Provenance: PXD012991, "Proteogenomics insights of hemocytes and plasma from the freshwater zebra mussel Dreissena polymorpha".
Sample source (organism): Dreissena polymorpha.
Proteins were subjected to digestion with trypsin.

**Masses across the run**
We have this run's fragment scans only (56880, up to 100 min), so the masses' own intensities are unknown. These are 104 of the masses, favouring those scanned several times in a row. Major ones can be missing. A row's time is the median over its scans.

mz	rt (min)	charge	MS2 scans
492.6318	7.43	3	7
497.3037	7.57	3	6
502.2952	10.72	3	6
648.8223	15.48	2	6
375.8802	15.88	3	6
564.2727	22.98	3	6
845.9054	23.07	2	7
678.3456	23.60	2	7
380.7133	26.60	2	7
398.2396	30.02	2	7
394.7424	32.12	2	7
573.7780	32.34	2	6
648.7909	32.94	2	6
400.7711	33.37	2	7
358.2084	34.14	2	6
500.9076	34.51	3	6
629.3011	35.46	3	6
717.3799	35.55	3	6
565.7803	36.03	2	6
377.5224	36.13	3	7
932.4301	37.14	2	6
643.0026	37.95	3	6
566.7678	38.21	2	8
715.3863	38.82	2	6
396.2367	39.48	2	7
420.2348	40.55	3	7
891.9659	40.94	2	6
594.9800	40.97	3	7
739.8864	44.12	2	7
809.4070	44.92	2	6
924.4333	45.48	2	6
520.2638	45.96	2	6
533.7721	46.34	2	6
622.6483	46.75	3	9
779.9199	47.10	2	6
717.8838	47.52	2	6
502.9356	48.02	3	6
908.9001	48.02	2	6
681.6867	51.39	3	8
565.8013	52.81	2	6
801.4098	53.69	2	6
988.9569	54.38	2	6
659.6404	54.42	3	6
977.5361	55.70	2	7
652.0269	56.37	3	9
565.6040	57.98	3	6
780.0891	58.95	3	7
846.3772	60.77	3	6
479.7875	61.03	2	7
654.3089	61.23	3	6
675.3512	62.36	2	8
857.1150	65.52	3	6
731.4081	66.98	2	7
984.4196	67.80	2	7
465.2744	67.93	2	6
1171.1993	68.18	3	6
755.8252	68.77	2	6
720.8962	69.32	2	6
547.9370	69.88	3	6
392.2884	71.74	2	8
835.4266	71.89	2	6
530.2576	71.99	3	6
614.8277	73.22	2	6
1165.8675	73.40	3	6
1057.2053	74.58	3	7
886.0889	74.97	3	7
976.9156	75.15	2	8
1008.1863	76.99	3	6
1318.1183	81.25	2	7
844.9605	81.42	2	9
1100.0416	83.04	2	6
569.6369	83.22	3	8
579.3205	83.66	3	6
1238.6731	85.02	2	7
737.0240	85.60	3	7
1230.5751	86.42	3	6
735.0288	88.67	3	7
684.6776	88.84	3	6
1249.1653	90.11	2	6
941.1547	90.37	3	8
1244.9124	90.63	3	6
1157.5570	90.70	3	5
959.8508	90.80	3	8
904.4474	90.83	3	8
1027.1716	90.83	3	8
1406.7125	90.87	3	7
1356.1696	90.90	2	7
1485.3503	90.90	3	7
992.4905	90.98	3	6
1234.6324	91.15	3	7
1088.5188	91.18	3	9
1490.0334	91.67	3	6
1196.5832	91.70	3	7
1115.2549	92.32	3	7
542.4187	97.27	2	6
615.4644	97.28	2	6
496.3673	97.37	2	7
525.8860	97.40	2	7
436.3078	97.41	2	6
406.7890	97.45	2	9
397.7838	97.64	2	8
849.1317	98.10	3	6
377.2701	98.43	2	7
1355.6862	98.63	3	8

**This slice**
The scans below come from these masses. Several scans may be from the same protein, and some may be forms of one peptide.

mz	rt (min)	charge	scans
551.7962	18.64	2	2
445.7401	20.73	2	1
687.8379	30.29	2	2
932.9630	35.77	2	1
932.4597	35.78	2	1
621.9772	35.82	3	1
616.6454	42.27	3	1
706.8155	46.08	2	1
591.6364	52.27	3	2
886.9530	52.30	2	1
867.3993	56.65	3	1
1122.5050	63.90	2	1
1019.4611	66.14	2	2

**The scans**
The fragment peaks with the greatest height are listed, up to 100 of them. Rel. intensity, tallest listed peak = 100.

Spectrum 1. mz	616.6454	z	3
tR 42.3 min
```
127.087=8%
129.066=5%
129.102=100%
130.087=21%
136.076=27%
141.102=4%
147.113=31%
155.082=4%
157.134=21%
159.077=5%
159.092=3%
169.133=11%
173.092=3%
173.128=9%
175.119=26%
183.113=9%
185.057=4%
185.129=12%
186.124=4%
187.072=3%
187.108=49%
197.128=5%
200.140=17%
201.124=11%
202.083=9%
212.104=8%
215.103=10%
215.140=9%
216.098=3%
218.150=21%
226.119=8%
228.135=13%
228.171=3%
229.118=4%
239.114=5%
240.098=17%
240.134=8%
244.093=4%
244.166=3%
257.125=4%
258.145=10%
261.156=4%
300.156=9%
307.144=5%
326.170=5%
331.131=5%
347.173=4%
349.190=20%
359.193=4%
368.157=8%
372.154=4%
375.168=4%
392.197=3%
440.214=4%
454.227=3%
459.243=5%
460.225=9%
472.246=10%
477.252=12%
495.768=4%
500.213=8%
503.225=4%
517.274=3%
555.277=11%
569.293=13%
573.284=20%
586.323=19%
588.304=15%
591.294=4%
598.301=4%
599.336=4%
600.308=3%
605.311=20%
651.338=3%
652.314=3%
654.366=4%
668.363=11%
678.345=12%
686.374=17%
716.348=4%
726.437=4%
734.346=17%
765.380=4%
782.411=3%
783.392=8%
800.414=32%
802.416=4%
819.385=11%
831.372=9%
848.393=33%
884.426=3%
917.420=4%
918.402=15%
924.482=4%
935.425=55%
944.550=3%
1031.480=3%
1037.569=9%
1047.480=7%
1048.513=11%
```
Top candidate: DVKETINISNEQQMAK
Estimated probability: 99%
Protein: F-actin-capping protein subunit alpha (DPMN_121042, A0A9D4GM09)
What each peak is: 129.102 -> y1-H2O+ | 130.087 -> y1-NH3+ | 147.113 -> y1+ | 187.108 -> a2+ | 197.128 -> internal-TI-H2O | 200.140 -> y2-H2O+ | 201.124 -> y2-NH3+ | 202.083 -> internal-SN | 215.103 -> b2+ | 215.140 -> internal-TI | 216.098 -> internal-NE-CO | 218.150 -> y2+ | 228.135 -> internal-IN | 228.171 -> internal-VK | 240.134 -> internal-KE-H2O | 244.093 -> internal-NE | 257.125 -> internal-QQ | 258.145 -> internal-KE | 326.170 -> b3-NH3+ | 349.190 -> y3+ | 359.193 -> internal-KET | 372.154 -> internal-NEQ | 392.197 -> b7-NH3++ | 454.227 -> b4-H2O+ | 460.225 -> y4-NH3+ | 472.246 -> b4+ | 477.252 -> y4+ | 500.213 -> internal-NEQQ | 555.277 -> b5-H2O+ | 573.284 -> b5+ | 605.311 -> y5+ | 668.363 -> b6-H2O+ | 686.374 -> b6+ | 716.348 -> y6-H2O+ | 734.346 -> y6+ | 782.411 -> b7-H2O+ | 783.392 -> b7-NH3+ | 800.414 -> b7+ | 831.372 -> y7-NH3+ | 848.393 -> y7+ | 917.420 -> y8-H2O+ | 918.402 -> y8-NH3+ | 935.425 -> y8+ | 1031.480 -> y9-NH3+ | 1048.513 -> y9+

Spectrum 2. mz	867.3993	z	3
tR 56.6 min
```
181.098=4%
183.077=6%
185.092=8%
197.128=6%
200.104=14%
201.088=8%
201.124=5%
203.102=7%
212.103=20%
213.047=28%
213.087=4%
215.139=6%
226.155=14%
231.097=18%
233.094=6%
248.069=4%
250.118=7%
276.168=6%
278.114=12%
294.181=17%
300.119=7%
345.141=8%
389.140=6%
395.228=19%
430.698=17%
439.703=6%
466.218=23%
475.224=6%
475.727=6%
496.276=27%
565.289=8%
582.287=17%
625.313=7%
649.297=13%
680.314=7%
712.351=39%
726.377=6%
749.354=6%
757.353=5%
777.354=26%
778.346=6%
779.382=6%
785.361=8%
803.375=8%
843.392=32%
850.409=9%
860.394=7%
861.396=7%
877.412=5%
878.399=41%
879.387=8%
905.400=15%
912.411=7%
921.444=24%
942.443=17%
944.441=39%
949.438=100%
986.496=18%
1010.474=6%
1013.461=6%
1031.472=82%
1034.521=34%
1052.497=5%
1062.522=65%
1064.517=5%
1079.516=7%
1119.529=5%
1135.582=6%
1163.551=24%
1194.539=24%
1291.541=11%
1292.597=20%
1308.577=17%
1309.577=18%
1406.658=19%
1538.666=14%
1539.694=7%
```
Top candidate: AEREYQTAITENYSTMSETTFK
Estimated probability: 99%
Protein: F-actin-capping protein subunit alpha (DPMN_121042, A0A9D4GM09)
What each peak is: 183.077 -> b2-H2O+ | 185.092 -> internal-TT-H2O | 197.128 -> internal-IT-H2O | 201.088 -> b2+ | 203.102 -> internal-TT | 213.087 -> internal-TE-H2O | 215.139 -> internal-IT | 231.097 -> internal-TE | 233.094 -> internal-TM | 250.118 -> internal-NY-CO | 278.114 -> internal-NY | 294.181 -> y2+ | 345.141 -> internal-TEN | 395.228 -> y3+ | 430.698 -> b7-H2O++ | 439.703 -> b7++ | 466.218 -> b8-H2O++ | 475.224 -> b8++ | 475.727 -> b8++ M+1 | 496.276 -> y4+ | 582.287 -> b10++ | 625.313 -> y5+ | 649.297 -> b5+ | 712.351 -> y6+ | 749.354 -> a6+ | 777.354 -> b6+ | 785.361 -> b13++ | 843.392 -> y7+ | 850.409 -> a7+ | 860.394 -> b7-H2O+ | 861.396 -> precursor-H2O+++ | 878.399 -> b7+ | 912.411 -> y16++ | 921.444 -> a8+ | 944.441 -> y8+ | 949.438 -> b8+ | 1013.461 -> y9-H2O+ | 1031.472 -> y9+ | 1034.521 -> a9+ | 1062.522 -> b9+ | 1194.539 -> y10+ | 1291.541 -> y11-NH3+ | 1292.597 -> b11+ | 1308.577 -> y11+ | 1309.577 -> y11+ M+1 | 1406.658 -> b12+ | 1538.666 -> y13+

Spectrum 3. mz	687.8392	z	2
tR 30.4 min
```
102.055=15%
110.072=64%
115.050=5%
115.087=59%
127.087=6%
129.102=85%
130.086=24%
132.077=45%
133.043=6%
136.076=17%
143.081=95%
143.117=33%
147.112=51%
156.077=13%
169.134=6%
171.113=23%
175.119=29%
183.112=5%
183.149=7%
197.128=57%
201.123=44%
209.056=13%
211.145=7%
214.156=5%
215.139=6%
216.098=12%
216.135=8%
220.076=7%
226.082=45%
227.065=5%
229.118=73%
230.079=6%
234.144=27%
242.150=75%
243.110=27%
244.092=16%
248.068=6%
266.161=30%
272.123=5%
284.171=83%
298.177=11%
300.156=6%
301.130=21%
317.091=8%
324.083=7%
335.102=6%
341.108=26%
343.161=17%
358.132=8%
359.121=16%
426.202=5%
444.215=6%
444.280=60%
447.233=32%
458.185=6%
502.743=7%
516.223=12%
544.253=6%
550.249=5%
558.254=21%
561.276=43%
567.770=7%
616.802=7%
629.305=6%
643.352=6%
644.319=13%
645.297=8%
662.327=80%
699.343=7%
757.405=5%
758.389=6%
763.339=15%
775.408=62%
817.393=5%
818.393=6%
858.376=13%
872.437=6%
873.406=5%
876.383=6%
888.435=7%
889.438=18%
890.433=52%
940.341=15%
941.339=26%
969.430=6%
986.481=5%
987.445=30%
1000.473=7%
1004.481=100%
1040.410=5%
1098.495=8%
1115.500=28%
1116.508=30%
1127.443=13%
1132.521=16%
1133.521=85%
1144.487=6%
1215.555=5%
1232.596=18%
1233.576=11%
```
Top candidate: AAVENDLTNYHK
Estimated probability: 99%
Protein: F-actin-capping protein subunit alpha (DPMN_121042, A0A9D4GM09)
What each peak is: 102.055 -> immonium E | 110.072 -> immonium H | 115.087 -> a2+ | 129.102 -> y1-H2O+ | 130.086 -> y1-NH3+ | 136.076 -> immonium Y | 143.081 -> b2+ | 143.117 -> internal-AV-CO | 147.112 -> y1+ | 171.113 -> internal-AV | 197.128 -> internal-LT-H2O | 201.123 -> internal-VE-CO | 214.156 -> a3+ | 215.139 -> internal-LT | 216.098 -> internal-TN | 226.082 -> internal-EN-H2O | 229.118 -> internal-VE | 230.079 -> internal-ND | 242.150 -> b3+ | 244.092 -> internal-EN | 266.161 -> y2-H2O+ | 284.171 -> y2+ | 300.156 -> internal-AVE | 301.130 -> internal-YH | 341.108 -> internal-END-H2O | 343.161 -> internal-VEN | 359.121 -> internal-END | 447.233 -> y3+ | 458.185 -> internal-VEND | 502.743 -> y8++ | 516.223 -> internal-TNYH | 544.253 -> y4-NH3+ | 558.254 -> y9-H2O++ | 561.276 -> y4+ | 616.802 -> y10++ | 644.319 -> y5-H2O+ | 645.297 -> y5-NH3+ | 662.327 -> y5+ | 757.405 -> y6-H2O+ | 758.389 -> y6-NH3+ | 775.408 -> y6+ | 872.437 -> y7-H2O+ | 873.406 -> y7-NH3+ | 890.433 -> y7+ | 986.481 -> y8-H2O+ | 987.445 -> y8-NH3+ | 1004.481 -> y8+ | 1115.500 -> y9-H2O+ | 1116.508 -> y9-NH3+ | 1133.521 -> y9+ | 1215.555 -> y10-NH3+ | 1232.596 -> y10+

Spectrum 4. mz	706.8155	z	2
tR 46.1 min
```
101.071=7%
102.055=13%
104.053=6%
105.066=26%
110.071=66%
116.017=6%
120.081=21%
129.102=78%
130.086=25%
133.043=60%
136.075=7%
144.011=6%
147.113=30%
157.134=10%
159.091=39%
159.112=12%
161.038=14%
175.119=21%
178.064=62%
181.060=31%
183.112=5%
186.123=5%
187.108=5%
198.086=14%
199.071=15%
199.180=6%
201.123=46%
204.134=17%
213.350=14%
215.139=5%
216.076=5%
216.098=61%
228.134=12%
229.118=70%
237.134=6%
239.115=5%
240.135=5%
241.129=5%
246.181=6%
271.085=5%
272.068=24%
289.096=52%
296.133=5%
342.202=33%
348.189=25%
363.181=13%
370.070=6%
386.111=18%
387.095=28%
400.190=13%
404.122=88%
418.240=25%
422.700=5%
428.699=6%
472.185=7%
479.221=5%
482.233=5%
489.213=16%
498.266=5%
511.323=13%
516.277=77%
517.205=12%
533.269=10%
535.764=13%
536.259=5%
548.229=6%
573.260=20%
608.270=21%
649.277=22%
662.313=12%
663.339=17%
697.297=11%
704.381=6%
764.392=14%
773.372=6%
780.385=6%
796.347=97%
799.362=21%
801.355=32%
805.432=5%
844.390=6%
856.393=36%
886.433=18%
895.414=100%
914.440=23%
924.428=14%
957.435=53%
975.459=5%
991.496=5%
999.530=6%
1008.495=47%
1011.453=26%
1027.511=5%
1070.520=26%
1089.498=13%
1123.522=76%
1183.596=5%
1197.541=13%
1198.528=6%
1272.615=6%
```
Top candidate: SQWSC(+57.02)TFPASGGK
Estimated probability: 99%
Protein: F-actin-capping protein subunit alpha (DPMN_121042, A0A9D4GM09)
What each peak is: 101.071 -> immonium Q | 120.081 -> immonium F | 129.102 -> y1-H2O+ | 130.086 -> y1-NH3+ | 133.043 -> immonium C(cam) | 147.113 -> y1+ | 159.091 -> immonium W | 186.123 -> y2-H2O+ | 187.108 -> y2-NH3+ | 198.086 -> b2-H2O+ | 199.071 -> b2-NH3+ | 204.134 -> y2+ | 216.098 -> b2+ | 348.189 -> y4+ | 472.185 -> b4-NH3+ | 489.213 -> b4+ | 498.266 -> y6-H2O+ | 516.277 -> y6+ | 663.339 -> y7+ | 764.392 -> y8+ | 924.428 -> y9+ | 1011.453 -> y10+ | 1197.541 -> y11+

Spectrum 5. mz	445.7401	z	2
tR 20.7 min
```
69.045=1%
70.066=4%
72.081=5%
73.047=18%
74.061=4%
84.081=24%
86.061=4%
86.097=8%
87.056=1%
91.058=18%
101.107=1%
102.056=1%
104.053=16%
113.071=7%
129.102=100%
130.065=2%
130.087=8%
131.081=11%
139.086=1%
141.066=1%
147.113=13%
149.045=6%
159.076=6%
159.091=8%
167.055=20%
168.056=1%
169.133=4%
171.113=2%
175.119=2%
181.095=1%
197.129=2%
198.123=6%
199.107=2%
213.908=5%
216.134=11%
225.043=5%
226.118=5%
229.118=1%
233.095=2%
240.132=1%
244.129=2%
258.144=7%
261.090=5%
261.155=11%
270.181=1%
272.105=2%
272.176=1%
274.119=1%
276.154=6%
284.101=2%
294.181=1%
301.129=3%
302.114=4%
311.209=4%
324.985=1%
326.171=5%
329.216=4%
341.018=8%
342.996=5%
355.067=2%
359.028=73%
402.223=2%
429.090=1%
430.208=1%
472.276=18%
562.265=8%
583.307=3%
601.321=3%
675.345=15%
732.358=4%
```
Top candidate: SKIDWNK
Estimated probability: 80%
Other candidates: another sequence or form 20%
Protein: F-actin-capping protein subunit alpha (DPMN_121042, A0A9D4GM09), if the peptide is right
What each peak is: 84.081 -> immonium K-NH3 | 86.097 -> immonium L/I | 87.056 -> immonium N | 101.107 -> immonium K | 129.102 -> y1-H2O+ | 130.087 -> y1-NH3+ | 147.113 -> y1+ | 159.091 -> immonium W | 198.123 -> b2-H2O+ | 199.107 -> b2-NH3+ | 216.134 -> b2+ | 244.129 -> y2-NH3+ | 261.155 -> y2+ | 311.209 -> b3-H2O+ | 329.216 -> b3+ | 402.223 -> y6++ | 430.208 -> y3-NH3+ | 562.265 -> y4+ | 675.345 -> y5+

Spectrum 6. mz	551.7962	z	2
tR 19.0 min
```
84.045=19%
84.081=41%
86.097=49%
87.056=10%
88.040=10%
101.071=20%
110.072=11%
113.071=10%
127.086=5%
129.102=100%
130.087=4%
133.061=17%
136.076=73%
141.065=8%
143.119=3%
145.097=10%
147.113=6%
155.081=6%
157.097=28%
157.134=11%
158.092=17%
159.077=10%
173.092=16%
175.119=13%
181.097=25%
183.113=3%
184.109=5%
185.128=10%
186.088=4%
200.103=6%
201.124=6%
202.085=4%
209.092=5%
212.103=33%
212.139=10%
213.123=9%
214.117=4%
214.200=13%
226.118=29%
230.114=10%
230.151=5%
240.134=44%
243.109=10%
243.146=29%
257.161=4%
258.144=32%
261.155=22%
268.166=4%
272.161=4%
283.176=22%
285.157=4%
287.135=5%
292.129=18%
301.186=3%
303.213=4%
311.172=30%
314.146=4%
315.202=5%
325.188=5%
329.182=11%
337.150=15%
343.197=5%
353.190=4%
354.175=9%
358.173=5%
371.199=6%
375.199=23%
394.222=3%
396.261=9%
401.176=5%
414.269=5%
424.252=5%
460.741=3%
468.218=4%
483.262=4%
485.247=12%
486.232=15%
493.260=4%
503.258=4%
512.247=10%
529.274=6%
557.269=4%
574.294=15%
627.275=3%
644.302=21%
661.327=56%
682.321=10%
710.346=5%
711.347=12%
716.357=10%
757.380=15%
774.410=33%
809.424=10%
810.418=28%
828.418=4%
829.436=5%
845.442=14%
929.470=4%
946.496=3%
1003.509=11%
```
Top candidate: VGTALSAQNKN
Estimated probability: 99%
Protein: F-actin-capping protein subunit alpha (DPMN_121042, A0A9D4GM09)
What each peak is: 84.045 -> immonium Q-NH3 | 84.081 -> immonium K-NH3 | 86.097 -> immonium L/I | 87.056 -> immonium N | 101.071 -> immonium Q | 129.102 -> a2+ | 133.061 -> y1+ | 141.065 -> internal-GT-H2O | 145.097 -> internal-TA-CO | 155.081 -> internal-TA-H2O | 157.097 -> b2+ | 157.134 -> internal-AL-CO | 159.077 -> internal-GT | 173.092 -> internal-TA | 183.113 -> internal-LS-H2O | 185.128 -> internal-AL | 200.103 -> internal-AQ | 201.124 -> internal-LS | 212.103 -> internal-GTA-H2O | 230.114 -> internal-GTA | 230.151 -> a3+ | 240.134 -> b3-H2O+ | 243.109 -> internal-QN | 243.146 -> y2-H2O+ | 258.144 -> b3+ | 261.155 -> y2+ | 272.161 -> internal-ALS | 287.135 -> internal-SAQ | 301.186 -> a4+ | 311.172 -> b4-H2O+ | 314.146 -> internal-AQN | 329.182 -> b4+ | 343.197 -> internal-GTAL | 358.173 -> y3-NH3+ | 375.199 -> y3+ | 401.176 -> internal-SAQN | 424.252 -> b5-H2O+ | 485.247 -> y4-H2O+ | 486.232 -> y4-NH3+ | 493.260 -> y10-H2O++ | 503.258 -> y4+ | 557.269 -> y5-NH3+ | 574.294 -> y5+ | 644.302 -> y6-NH3+ | 661.327 -> y6+ | 757.380 -> y7-NH3+ | 774.410 -> y7+ | 828.418 -> y8-NH3+ | 845.442 -> y8+ | 929.470 -> y9-NH3+ | 946.496 -> y9+ | 1003.509 -> y10+

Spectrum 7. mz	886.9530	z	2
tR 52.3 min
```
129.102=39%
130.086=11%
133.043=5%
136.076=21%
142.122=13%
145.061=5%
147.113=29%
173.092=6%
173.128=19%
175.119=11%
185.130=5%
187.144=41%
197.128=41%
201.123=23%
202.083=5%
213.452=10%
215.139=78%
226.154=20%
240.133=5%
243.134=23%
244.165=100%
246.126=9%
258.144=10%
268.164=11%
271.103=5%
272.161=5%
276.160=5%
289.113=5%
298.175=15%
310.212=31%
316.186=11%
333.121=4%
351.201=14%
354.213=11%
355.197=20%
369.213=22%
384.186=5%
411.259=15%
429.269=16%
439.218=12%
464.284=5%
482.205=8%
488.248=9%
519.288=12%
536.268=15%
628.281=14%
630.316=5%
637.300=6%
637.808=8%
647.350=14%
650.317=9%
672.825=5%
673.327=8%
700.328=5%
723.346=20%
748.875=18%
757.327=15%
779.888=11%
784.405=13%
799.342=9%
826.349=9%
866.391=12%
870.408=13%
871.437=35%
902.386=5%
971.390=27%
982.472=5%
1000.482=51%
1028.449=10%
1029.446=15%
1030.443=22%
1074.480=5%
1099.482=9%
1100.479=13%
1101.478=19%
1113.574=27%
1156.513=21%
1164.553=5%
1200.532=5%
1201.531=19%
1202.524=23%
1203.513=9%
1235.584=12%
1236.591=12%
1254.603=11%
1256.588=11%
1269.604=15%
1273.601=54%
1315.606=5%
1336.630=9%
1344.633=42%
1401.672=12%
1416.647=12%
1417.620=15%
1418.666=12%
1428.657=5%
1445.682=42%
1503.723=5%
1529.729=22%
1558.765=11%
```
Top candidate: ITITAC(+57.02)IESHQFQPK
Estimated probability: 99%
Protein: F-actin-capping protein subunit alpha (DPMN_121042, A0A9D4GM09)
What each peak is: 129.102 -> y1-H2O+ | 130.086 -> y1-NH3+ | 133.043 -> immonium C(cam) | 147.113 -> y1+ | 173.092 -> internal-TA | 187.144 -> a2+ | 197.128 -> b2-H2O+ | 215.139 -> b2+ | 226.154 -> y2-H2O+ | 243.134 -> internal-IE | 244.165 -> y2+ | 298.175 -> internal-TIT-H2O | 310.212 -> b3-H2O+ | 316.186 -> internal-TIT | 333.121 -> internal-TAC(+57.02) | 354.213 -> y3-H2O+ | 355.197 -> y3-NH3+ | 411.259 -> b4-H2O+ | 429.269 -> b4+ | 519.288 -> y4+ | 630.316 -> y5-NH3+ | 637.300 -> y10++ | 647.350 -> y5+ | 672.825 -> y11++ | 723.346 -> y12++ | 779.888 -> y13++ | 784.405 -> y6+ | 871.437 -> y7+ | 982.472 -> y8-H2O+ | 1000.482 -> y8+ | 1113.574 -> y9+ | 1236.591 -> b11-H2O+ | 1254.603 -> b11+ | 1256.588 -> y10-NH3+ | 1273.601 -> y10+ | 1344.633 -> y11+ | 1401.672 -> b12+ | 1428.657 -> y12-NH3+ | 1445.682 -> y12+ | 1529.729 -> b13+ | 1558.765 -> y13+
Probable second peptide in the scan: SGGSLNEEM(+15.99)C(+57.02)DIIAADEAKNPYEK (3+, m/z 886.40): 145.061 -> b2+ | 202.083 -> b3+ | 289.113 -> b4+ | 439.218 -> y3+ | 536.268 -> y4+ | 650.317 -> y5+ | 1164.553 -> y10+ | 1235.584 -> y11+

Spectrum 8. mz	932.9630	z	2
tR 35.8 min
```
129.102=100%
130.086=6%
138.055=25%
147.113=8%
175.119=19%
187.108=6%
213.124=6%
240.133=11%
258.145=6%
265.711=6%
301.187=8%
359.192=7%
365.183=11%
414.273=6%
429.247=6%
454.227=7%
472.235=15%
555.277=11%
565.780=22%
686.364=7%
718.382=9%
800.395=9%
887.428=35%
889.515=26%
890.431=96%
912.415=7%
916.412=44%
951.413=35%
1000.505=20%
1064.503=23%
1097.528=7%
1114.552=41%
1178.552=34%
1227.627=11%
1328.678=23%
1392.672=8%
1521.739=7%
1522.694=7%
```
Top candidate: DVKETINISNEQQM(+15.99)AK with an M+1 precursor
Estimated probability: 99%
Protein: F-actin-capping protein subunit alpha (DPMN_121042, A0A9D4GM09)
What each peak is: 129.102 -> y1-H2O+ | 130.086 -> y1-NH3+ | 147.113 -> y1+ | 187.108 -> a2+ | 301.187 -> y3-CH4SO+ | 359.192 -> internal-KET | 365.183 -> y3+ | 454.227 -> b4-H2O+ | 472.235 -> b4+ | 555.277 -> b5-H2O+ | 686.364 -> b6+ | 800.395 -> b7+ | 951.413 -> y8+ | 1000.505 -> y9-CH4SO+ | 1064.503 -> y9+ | 1097.528 -> b10-NH3+ | 1114.552 -> b10+ | 1178.552 -> y10+ | 1227.627 -> y11-CH4SO+ | 1328.678 -> y12-CH4SO+ | 1392.672 -> y12+ | 1521.739 -> y13+

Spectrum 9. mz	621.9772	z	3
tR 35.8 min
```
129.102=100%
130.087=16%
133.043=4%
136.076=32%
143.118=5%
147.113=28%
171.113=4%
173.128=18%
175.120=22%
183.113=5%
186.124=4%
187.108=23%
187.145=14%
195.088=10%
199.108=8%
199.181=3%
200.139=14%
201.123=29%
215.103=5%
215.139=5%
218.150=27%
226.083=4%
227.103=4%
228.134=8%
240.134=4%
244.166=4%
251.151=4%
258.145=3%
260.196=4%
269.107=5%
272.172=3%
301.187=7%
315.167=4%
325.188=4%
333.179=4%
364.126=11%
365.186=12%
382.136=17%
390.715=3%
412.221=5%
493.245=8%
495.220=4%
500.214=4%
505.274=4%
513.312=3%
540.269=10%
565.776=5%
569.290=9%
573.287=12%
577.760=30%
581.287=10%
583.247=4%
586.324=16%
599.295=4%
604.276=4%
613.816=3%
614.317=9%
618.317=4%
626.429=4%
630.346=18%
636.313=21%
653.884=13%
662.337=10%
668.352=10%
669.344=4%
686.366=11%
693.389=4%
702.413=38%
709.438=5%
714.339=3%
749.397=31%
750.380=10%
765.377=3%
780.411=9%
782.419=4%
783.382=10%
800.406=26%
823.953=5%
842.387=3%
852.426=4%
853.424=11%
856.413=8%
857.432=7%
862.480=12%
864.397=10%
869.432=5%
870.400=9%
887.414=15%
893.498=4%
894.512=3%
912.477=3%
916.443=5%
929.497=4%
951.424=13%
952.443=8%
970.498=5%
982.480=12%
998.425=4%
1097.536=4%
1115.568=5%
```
Relative to scan 1, the neutral mass is about 16.00 Da heavier. Recurring here: scan 1's b2+, b5+, b6+, b7+, y1+ and y2+. Moved by the same mass: scan 1's y3+ to 365.186, y4+ to 493.245, y7+ to 864.397, y8+ to 951.424.
Top candidate: DVKETINISNEQQM(+15.99)AK
Estimated probability: 99%
Protein: F-actin-capping protein subunit alpha (DPMN_121042, A0A9D4GM09)
What each peak is: 129.102 -> y1-H2O+ | 130.087 -> y1-NH3+ | 147.113 -> y1+ | 187.108 -> a2+ | 200.139 -> y2-H2O+ | 201.123 -> y2-NH3+ | 215.103 -> b2+ | 218.150 -> y2+ | 301.187 -> y3-CH4SO+ | 315.167 -> internal-NIS | 325.188 -> b3-H2O+ | 365.186 -> y3+ | 493.245 -> y4+ | 500.214 -> internal-NEQQ | 573.287 -> b5+ | 604.276 -> y5-NH3+ | 668.352 -> b6-H2O+ | 669.344 -> b6-NH3+ | 686.366 -> b6+ | 750.380 -> b13++ | 782.419 -> b7-H2O+ | 783.382 -> b7-NH3+ | 800.406 -> b7+ | 864.397 -> y7+ | 951.424 -> y8+ | 1097.536 -> b10-NH3+

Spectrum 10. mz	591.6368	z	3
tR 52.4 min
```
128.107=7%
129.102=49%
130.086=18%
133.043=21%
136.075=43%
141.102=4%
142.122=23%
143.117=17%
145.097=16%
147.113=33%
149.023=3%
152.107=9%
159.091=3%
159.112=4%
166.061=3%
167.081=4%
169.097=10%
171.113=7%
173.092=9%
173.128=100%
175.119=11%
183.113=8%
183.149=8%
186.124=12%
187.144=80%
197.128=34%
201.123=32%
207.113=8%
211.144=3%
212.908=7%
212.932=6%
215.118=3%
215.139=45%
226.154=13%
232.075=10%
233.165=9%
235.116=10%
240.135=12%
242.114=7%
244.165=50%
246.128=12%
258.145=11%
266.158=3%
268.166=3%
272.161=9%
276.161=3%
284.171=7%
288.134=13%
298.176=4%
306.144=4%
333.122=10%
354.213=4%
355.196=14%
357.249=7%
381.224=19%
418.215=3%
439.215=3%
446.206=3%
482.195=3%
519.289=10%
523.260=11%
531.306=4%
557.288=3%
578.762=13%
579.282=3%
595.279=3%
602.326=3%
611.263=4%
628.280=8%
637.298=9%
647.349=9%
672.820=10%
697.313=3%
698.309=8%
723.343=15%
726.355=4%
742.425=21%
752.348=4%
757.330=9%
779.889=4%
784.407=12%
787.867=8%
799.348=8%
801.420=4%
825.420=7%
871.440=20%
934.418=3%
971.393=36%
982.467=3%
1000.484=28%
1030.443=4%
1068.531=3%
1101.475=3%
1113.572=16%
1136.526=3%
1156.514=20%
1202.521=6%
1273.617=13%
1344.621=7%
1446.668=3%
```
Same neutral mass as scan 7, in a different charge state and at about the same time. Recurring here: scan 7's y7+, y8+, y9+, y10++, y11+, y11++, y12++ and y13++.
Top candidate: ITITAC(+57.02)IESHQFQPK
Estimated probability: 99%
Protein: F-actin-capping protein subunit alpha (DPMN_121042, A0A9D4GM09)
What each peak is: 129.102 -> y1-H2O+ | 130.086 -> y1-NH3+ | 133.043 -> immonium C(cam) | 147.113 -> y1+ | 187.144 -> a2+ | 197.128 -> b2-H2O+ | 215.139 -> b2+ | 226.154 -> y2-H2O+ | 244.165 -> y2+ | 333.122 -> internal-TAC(+57.02) | 354.213 -> y3-H2O+ | 355.196 -> y3-NH3+ | 446.206 -> internal-ITAC(+57.02) | 482.195 -> internal-ESHQ | 519.289 -> y4+ | 557.288 -> y9++ | 637.298 -> y10++ | 647.349 -> y5+ | 672.820 -> y11++ | 723.343 -> y12++ | 779.889 -> y13++ | 784.407 -> y6+ | 871.440 -> y7+ | 982.467 -> y8-H2O+ | 1000.484 -> y8+ | 1113.572 -> y9+ | 1344.621 -> y11+

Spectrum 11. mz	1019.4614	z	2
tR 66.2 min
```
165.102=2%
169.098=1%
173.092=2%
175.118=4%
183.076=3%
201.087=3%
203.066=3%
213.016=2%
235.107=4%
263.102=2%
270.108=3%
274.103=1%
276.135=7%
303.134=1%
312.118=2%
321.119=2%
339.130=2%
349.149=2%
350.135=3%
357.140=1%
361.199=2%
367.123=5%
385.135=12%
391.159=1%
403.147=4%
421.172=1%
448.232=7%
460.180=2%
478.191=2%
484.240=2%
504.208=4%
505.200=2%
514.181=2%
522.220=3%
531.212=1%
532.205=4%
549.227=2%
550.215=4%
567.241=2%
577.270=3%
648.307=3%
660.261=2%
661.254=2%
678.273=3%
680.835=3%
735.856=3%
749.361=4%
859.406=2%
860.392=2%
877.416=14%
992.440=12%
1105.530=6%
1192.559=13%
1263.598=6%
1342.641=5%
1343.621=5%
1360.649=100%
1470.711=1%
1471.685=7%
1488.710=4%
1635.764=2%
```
Top candidate: EASDFQPASIDQTAESWR
Estimated probability: 99%
Protein: F-actin-capping protein subunit alpha (DPMN_121042, A0A9D4GM09)
What each peak is: 169.098 -> internal-PA | 173.092 -> a2+ | 175.118 -> y1+ | 183.076 -> b2-H2O+ | 201.087 -> b2+ | 203.066 -> internal-SD | 235.107 -> internal-DF-CO | 263.102 -> internal-DF | 270.108 -> b3-H2O+ | 274.103 -> internal-ASD | 276.135 -> internal-FQ | 350.135 -> internal-SDF | 361.199 -> y2+ | 385.135 -> b4-H2O+ | 391.159 -> internal-DFQ | 403.147 -> b4+ | 421.172 -> internal-ASDF | 448.232 -> y3+ | 478.191 -> internal-SDFQ | 484.240 -> internal-PASID | 522.220 -> a5+ | 532.205 -> b5-H2O+ | 550.215 -> b5+ | 577.270 -> y4+ | 648.307 -> y5+ | 660.261 -> b6-H2O+ | 661.254 -> b6-NH3+ | 678.273 -> b6+ | 680.835 -> y12++ | 735.856 -> y13-H2O++ | 749.361 -> y6+ | 859.406 -> y7-H2O+ | 860.392 -> y7-NH3+ | 877.416 -> y7+ | 992.440 -> y8+ | 1105.530 -> y9+ | 1192.559 -> y10+ | 1263.598 -> y11+ | 1342.641 -> y12-H2O+ | 1343.621 -> y12-NH3+ | 1360.649 -> y12+ | 1470.711 -> y13-H2O+ | 1471.685 -> y13-NH3+ | 1488.710 -> y13+ | 1635.764 -> y14+

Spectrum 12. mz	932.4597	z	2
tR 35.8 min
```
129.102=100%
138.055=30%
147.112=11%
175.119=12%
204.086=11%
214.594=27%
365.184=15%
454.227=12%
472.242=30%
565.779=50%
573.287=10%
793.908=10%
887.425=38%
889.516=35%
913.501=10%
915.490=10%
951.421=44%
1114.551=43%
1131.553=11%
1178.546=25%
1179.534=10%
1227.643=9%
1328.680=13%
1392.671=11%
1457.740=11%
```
The same neutral mass as scan 9, at another charge and at about the same time. The peaks in common include scan 9's b5+, y1+, y3+ and y8+.
Top candidate: DVKETINISNEQQM(+15.99)AK
Estimated probability: 90%
Protein: F-actin-capping protein subunit alpha (DPMN_121042, A0A9D4GM09)
What each peak is: 129.102 -> y1-H2O+ | 147.112 -> y1+ | 365.184 -> y3+ | 454.227 -> b4-H2O+ | 472.242 -> b4+ | 573.287 -> b5+ | 887.425 -> y8-CH4SO+ | 913.501 -> b8+ | 951.421 -> y8+ | 1114.551 -> y10-CH4SO+ | 1178.546 -> y10+ | 1328.680 -> y12-CH4SO+ | 1392.671 -> y12+

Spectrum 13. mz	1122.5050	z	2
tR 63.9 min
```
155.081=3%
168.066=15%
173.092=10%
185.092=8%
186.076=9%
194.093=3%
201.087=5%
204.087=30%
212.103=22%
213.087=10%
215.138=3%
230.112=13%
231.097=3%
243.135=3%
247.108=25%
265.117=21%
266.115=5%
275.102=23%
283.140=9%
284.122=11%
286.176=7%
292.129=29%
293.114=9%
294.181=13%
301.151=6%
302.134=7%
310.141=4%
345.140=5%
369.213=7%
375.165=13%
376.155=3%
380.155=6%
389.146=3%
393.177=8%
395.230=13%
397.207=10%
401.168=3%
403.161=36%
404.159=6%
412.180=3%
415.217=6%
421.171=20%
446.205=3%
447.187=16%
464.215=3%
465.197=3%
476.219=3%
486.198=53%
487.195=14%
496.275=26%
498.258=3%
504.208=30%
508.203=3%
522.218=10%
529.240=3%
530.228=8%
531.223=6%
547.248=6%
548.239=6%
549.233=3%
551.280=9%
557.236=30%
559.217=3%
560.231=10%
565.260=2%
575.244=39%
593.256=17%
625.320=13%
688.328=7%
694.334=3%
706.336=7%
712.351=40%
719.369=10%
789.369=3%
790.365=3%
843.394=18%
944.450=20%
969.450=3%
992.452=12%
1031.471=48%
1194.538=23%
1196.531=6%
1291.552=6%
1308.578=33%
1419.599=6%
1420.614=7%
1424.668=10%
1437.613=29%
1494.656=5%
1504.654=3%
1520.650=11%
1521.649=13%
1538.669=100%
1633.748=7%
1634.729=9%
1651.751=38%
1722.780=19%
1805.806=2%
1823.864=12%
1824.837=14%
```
Against scan 2, this peptide measures about 356.18 Da lighter. The peaks in common include that scan's y5+, y6+, y7+, y8+, y9+, y10+, y11+ and y13+. Shifted by that mass: scan 2's b5+ to 293.114 (b2+ here), b6+ to 421.171 (b3+ here), b7+ to 522.218 (b4+ here), b8+ to 593.256 (b5+ here), b9+ to 706.336 (b6+ here).
Top candidate: EYQTAITENYSTMSETTFK
Estimated probability: 99%
Protein: F-actin-capping protein subunit alpha (DPMN_121042, A0A9D4GM09)
What each peak is: 155.081 -> internal-TA-H2O | 173.092 -> internal-TA | 212.103 -> internal-QT-H2O | 213.087 -> internal-TE-H2O | 215.138 -> internal-IT | 230.112 -> internal-QT | 231.097 -> internal-TE | 265.117 -> a2+ | 275.102 -> b2-H2O+ | 283.140 -> internal-QTA-H2O | 286.176 -> internal-TAI | 292.129 -> internal-YQ | 293.114 -> b2+ | 294.181 -> y2+ | 301.151 -> internal-QTA | 345.140 -> internal-TEN | 393.177 -> a3+ | 395.230 -> y3+ | 403.161 -> b3-H2O+ | 415.217 -> internal-AITE | 421.171 -> b3+ | 464.215 -> internal-YQTA | 496.275 -> y4+ | 504.208 -> b4-H2O+ | 508.203 -> internal-TENY | 522.218 -> b4+ | 565.260 -> a5+ | 575.244 -> b5-H2O+ | 593.256 -> b5+ | 625.320 -> y5+ | 688.328 -> b6-H2O+ | 694.334 -> y6-H2O+ | 706.336 -> b6+ | 712.351 -> y6+ | 789.369 -> b7-H2O+ | 790.365 -> b7-NH3+ | 843.394 -> y7+ | 944.450 -> y8+ | 1031.471 -> y9+ | 1194.538 -> y10+ | 1291.552 -> y11-NH3+ | 1308.578 -> y11+ | 1419.599 -> y12-H2O+ | 1420.614 -> y12-H2O+ M+1 | 1437.613 -> y12+ | 1520.650 -> y13-H2O+ | 1521.649 -> y13-NH3+ | 1538.669 -> y13+ | 1633.748 -> y14-H2O+ | 1634.729 -> y14-NH3+ | 1651.751 -> y14+ | 1722.780 -> y15+ | 1805.806 -> y16-H2O+

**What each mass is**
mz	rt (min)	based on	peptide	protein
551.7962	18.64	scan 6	VGTALSAQNKN	F-actin-capping protein subunit alpha (A0A9D4GM09)
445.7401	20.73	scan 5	SKIDWNK (uncertain)	F-actin-capping protein subunit alpha (A0A9D4GM09), if the peptide is right
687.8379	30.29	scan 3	AAVENDLTNYHK	F-actin-capping protein subunit alpha (A0A9D4GM09)
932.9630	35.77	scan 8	DVKETINISNEQQM(+15.99)AK with an M+1 precursor	F-actin-capping protein subunit alpha (A0A9D4GM09)
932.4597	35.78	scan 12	DVKETINISNEQQM(+15.99)AK	F-actin-capping protein subunit alpha (A0A9D4GM09)
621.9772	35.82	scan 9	DVKETINISNEQQM(+15.99)AK	F-actin-capping protein subunit alpha (A0A9D4GM09)
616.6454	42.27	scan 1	DVKETINISNEQQMAK	F-actin-capping protein subunit alpha (A0A9D4GM09)
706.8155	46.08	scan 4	SQWSC(+57.02)TFPASGGK	F-actin-capping protein subunit alpha (A0A9D4GM09)
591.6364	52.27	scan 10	ITITAC(+57.02)IESHQFQPK	F-actin-capping protein subunit alpha (A0A9D4GM09)
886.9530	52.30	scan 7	ITITAC(+57.02)IESHQFQPK	F-actin-capping protein subunit alpha (A0A9D4GM09)
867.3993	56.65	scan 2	AEREYQTAITENYSTMSETTFK	F-actin-capping protein subunit alpha (A0A9D4GM09)
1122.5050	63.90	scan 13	EYQTAITENYSTMSETTFK	F-actin-capping protein subunit alpha (A0A9D4GM09)
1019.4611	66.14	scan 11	EASDFQPASIDQTAESWR	F-actin-capping protein subunit alpha (A0A9D4GM09)

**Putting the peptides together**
- Scans 1, 2, 3, 4, 6, 7, 8, 9, 10, 11, 12 and 13: 8 peptides of F-actin-capping protein subunit alpha (DPMN_121042, A0A9D4GM09). These scans cover residues 101-130, 149-163, 172-184, 210-225, 234-255 and 278-288 of its 288 residues. Scan 5 may belong here too.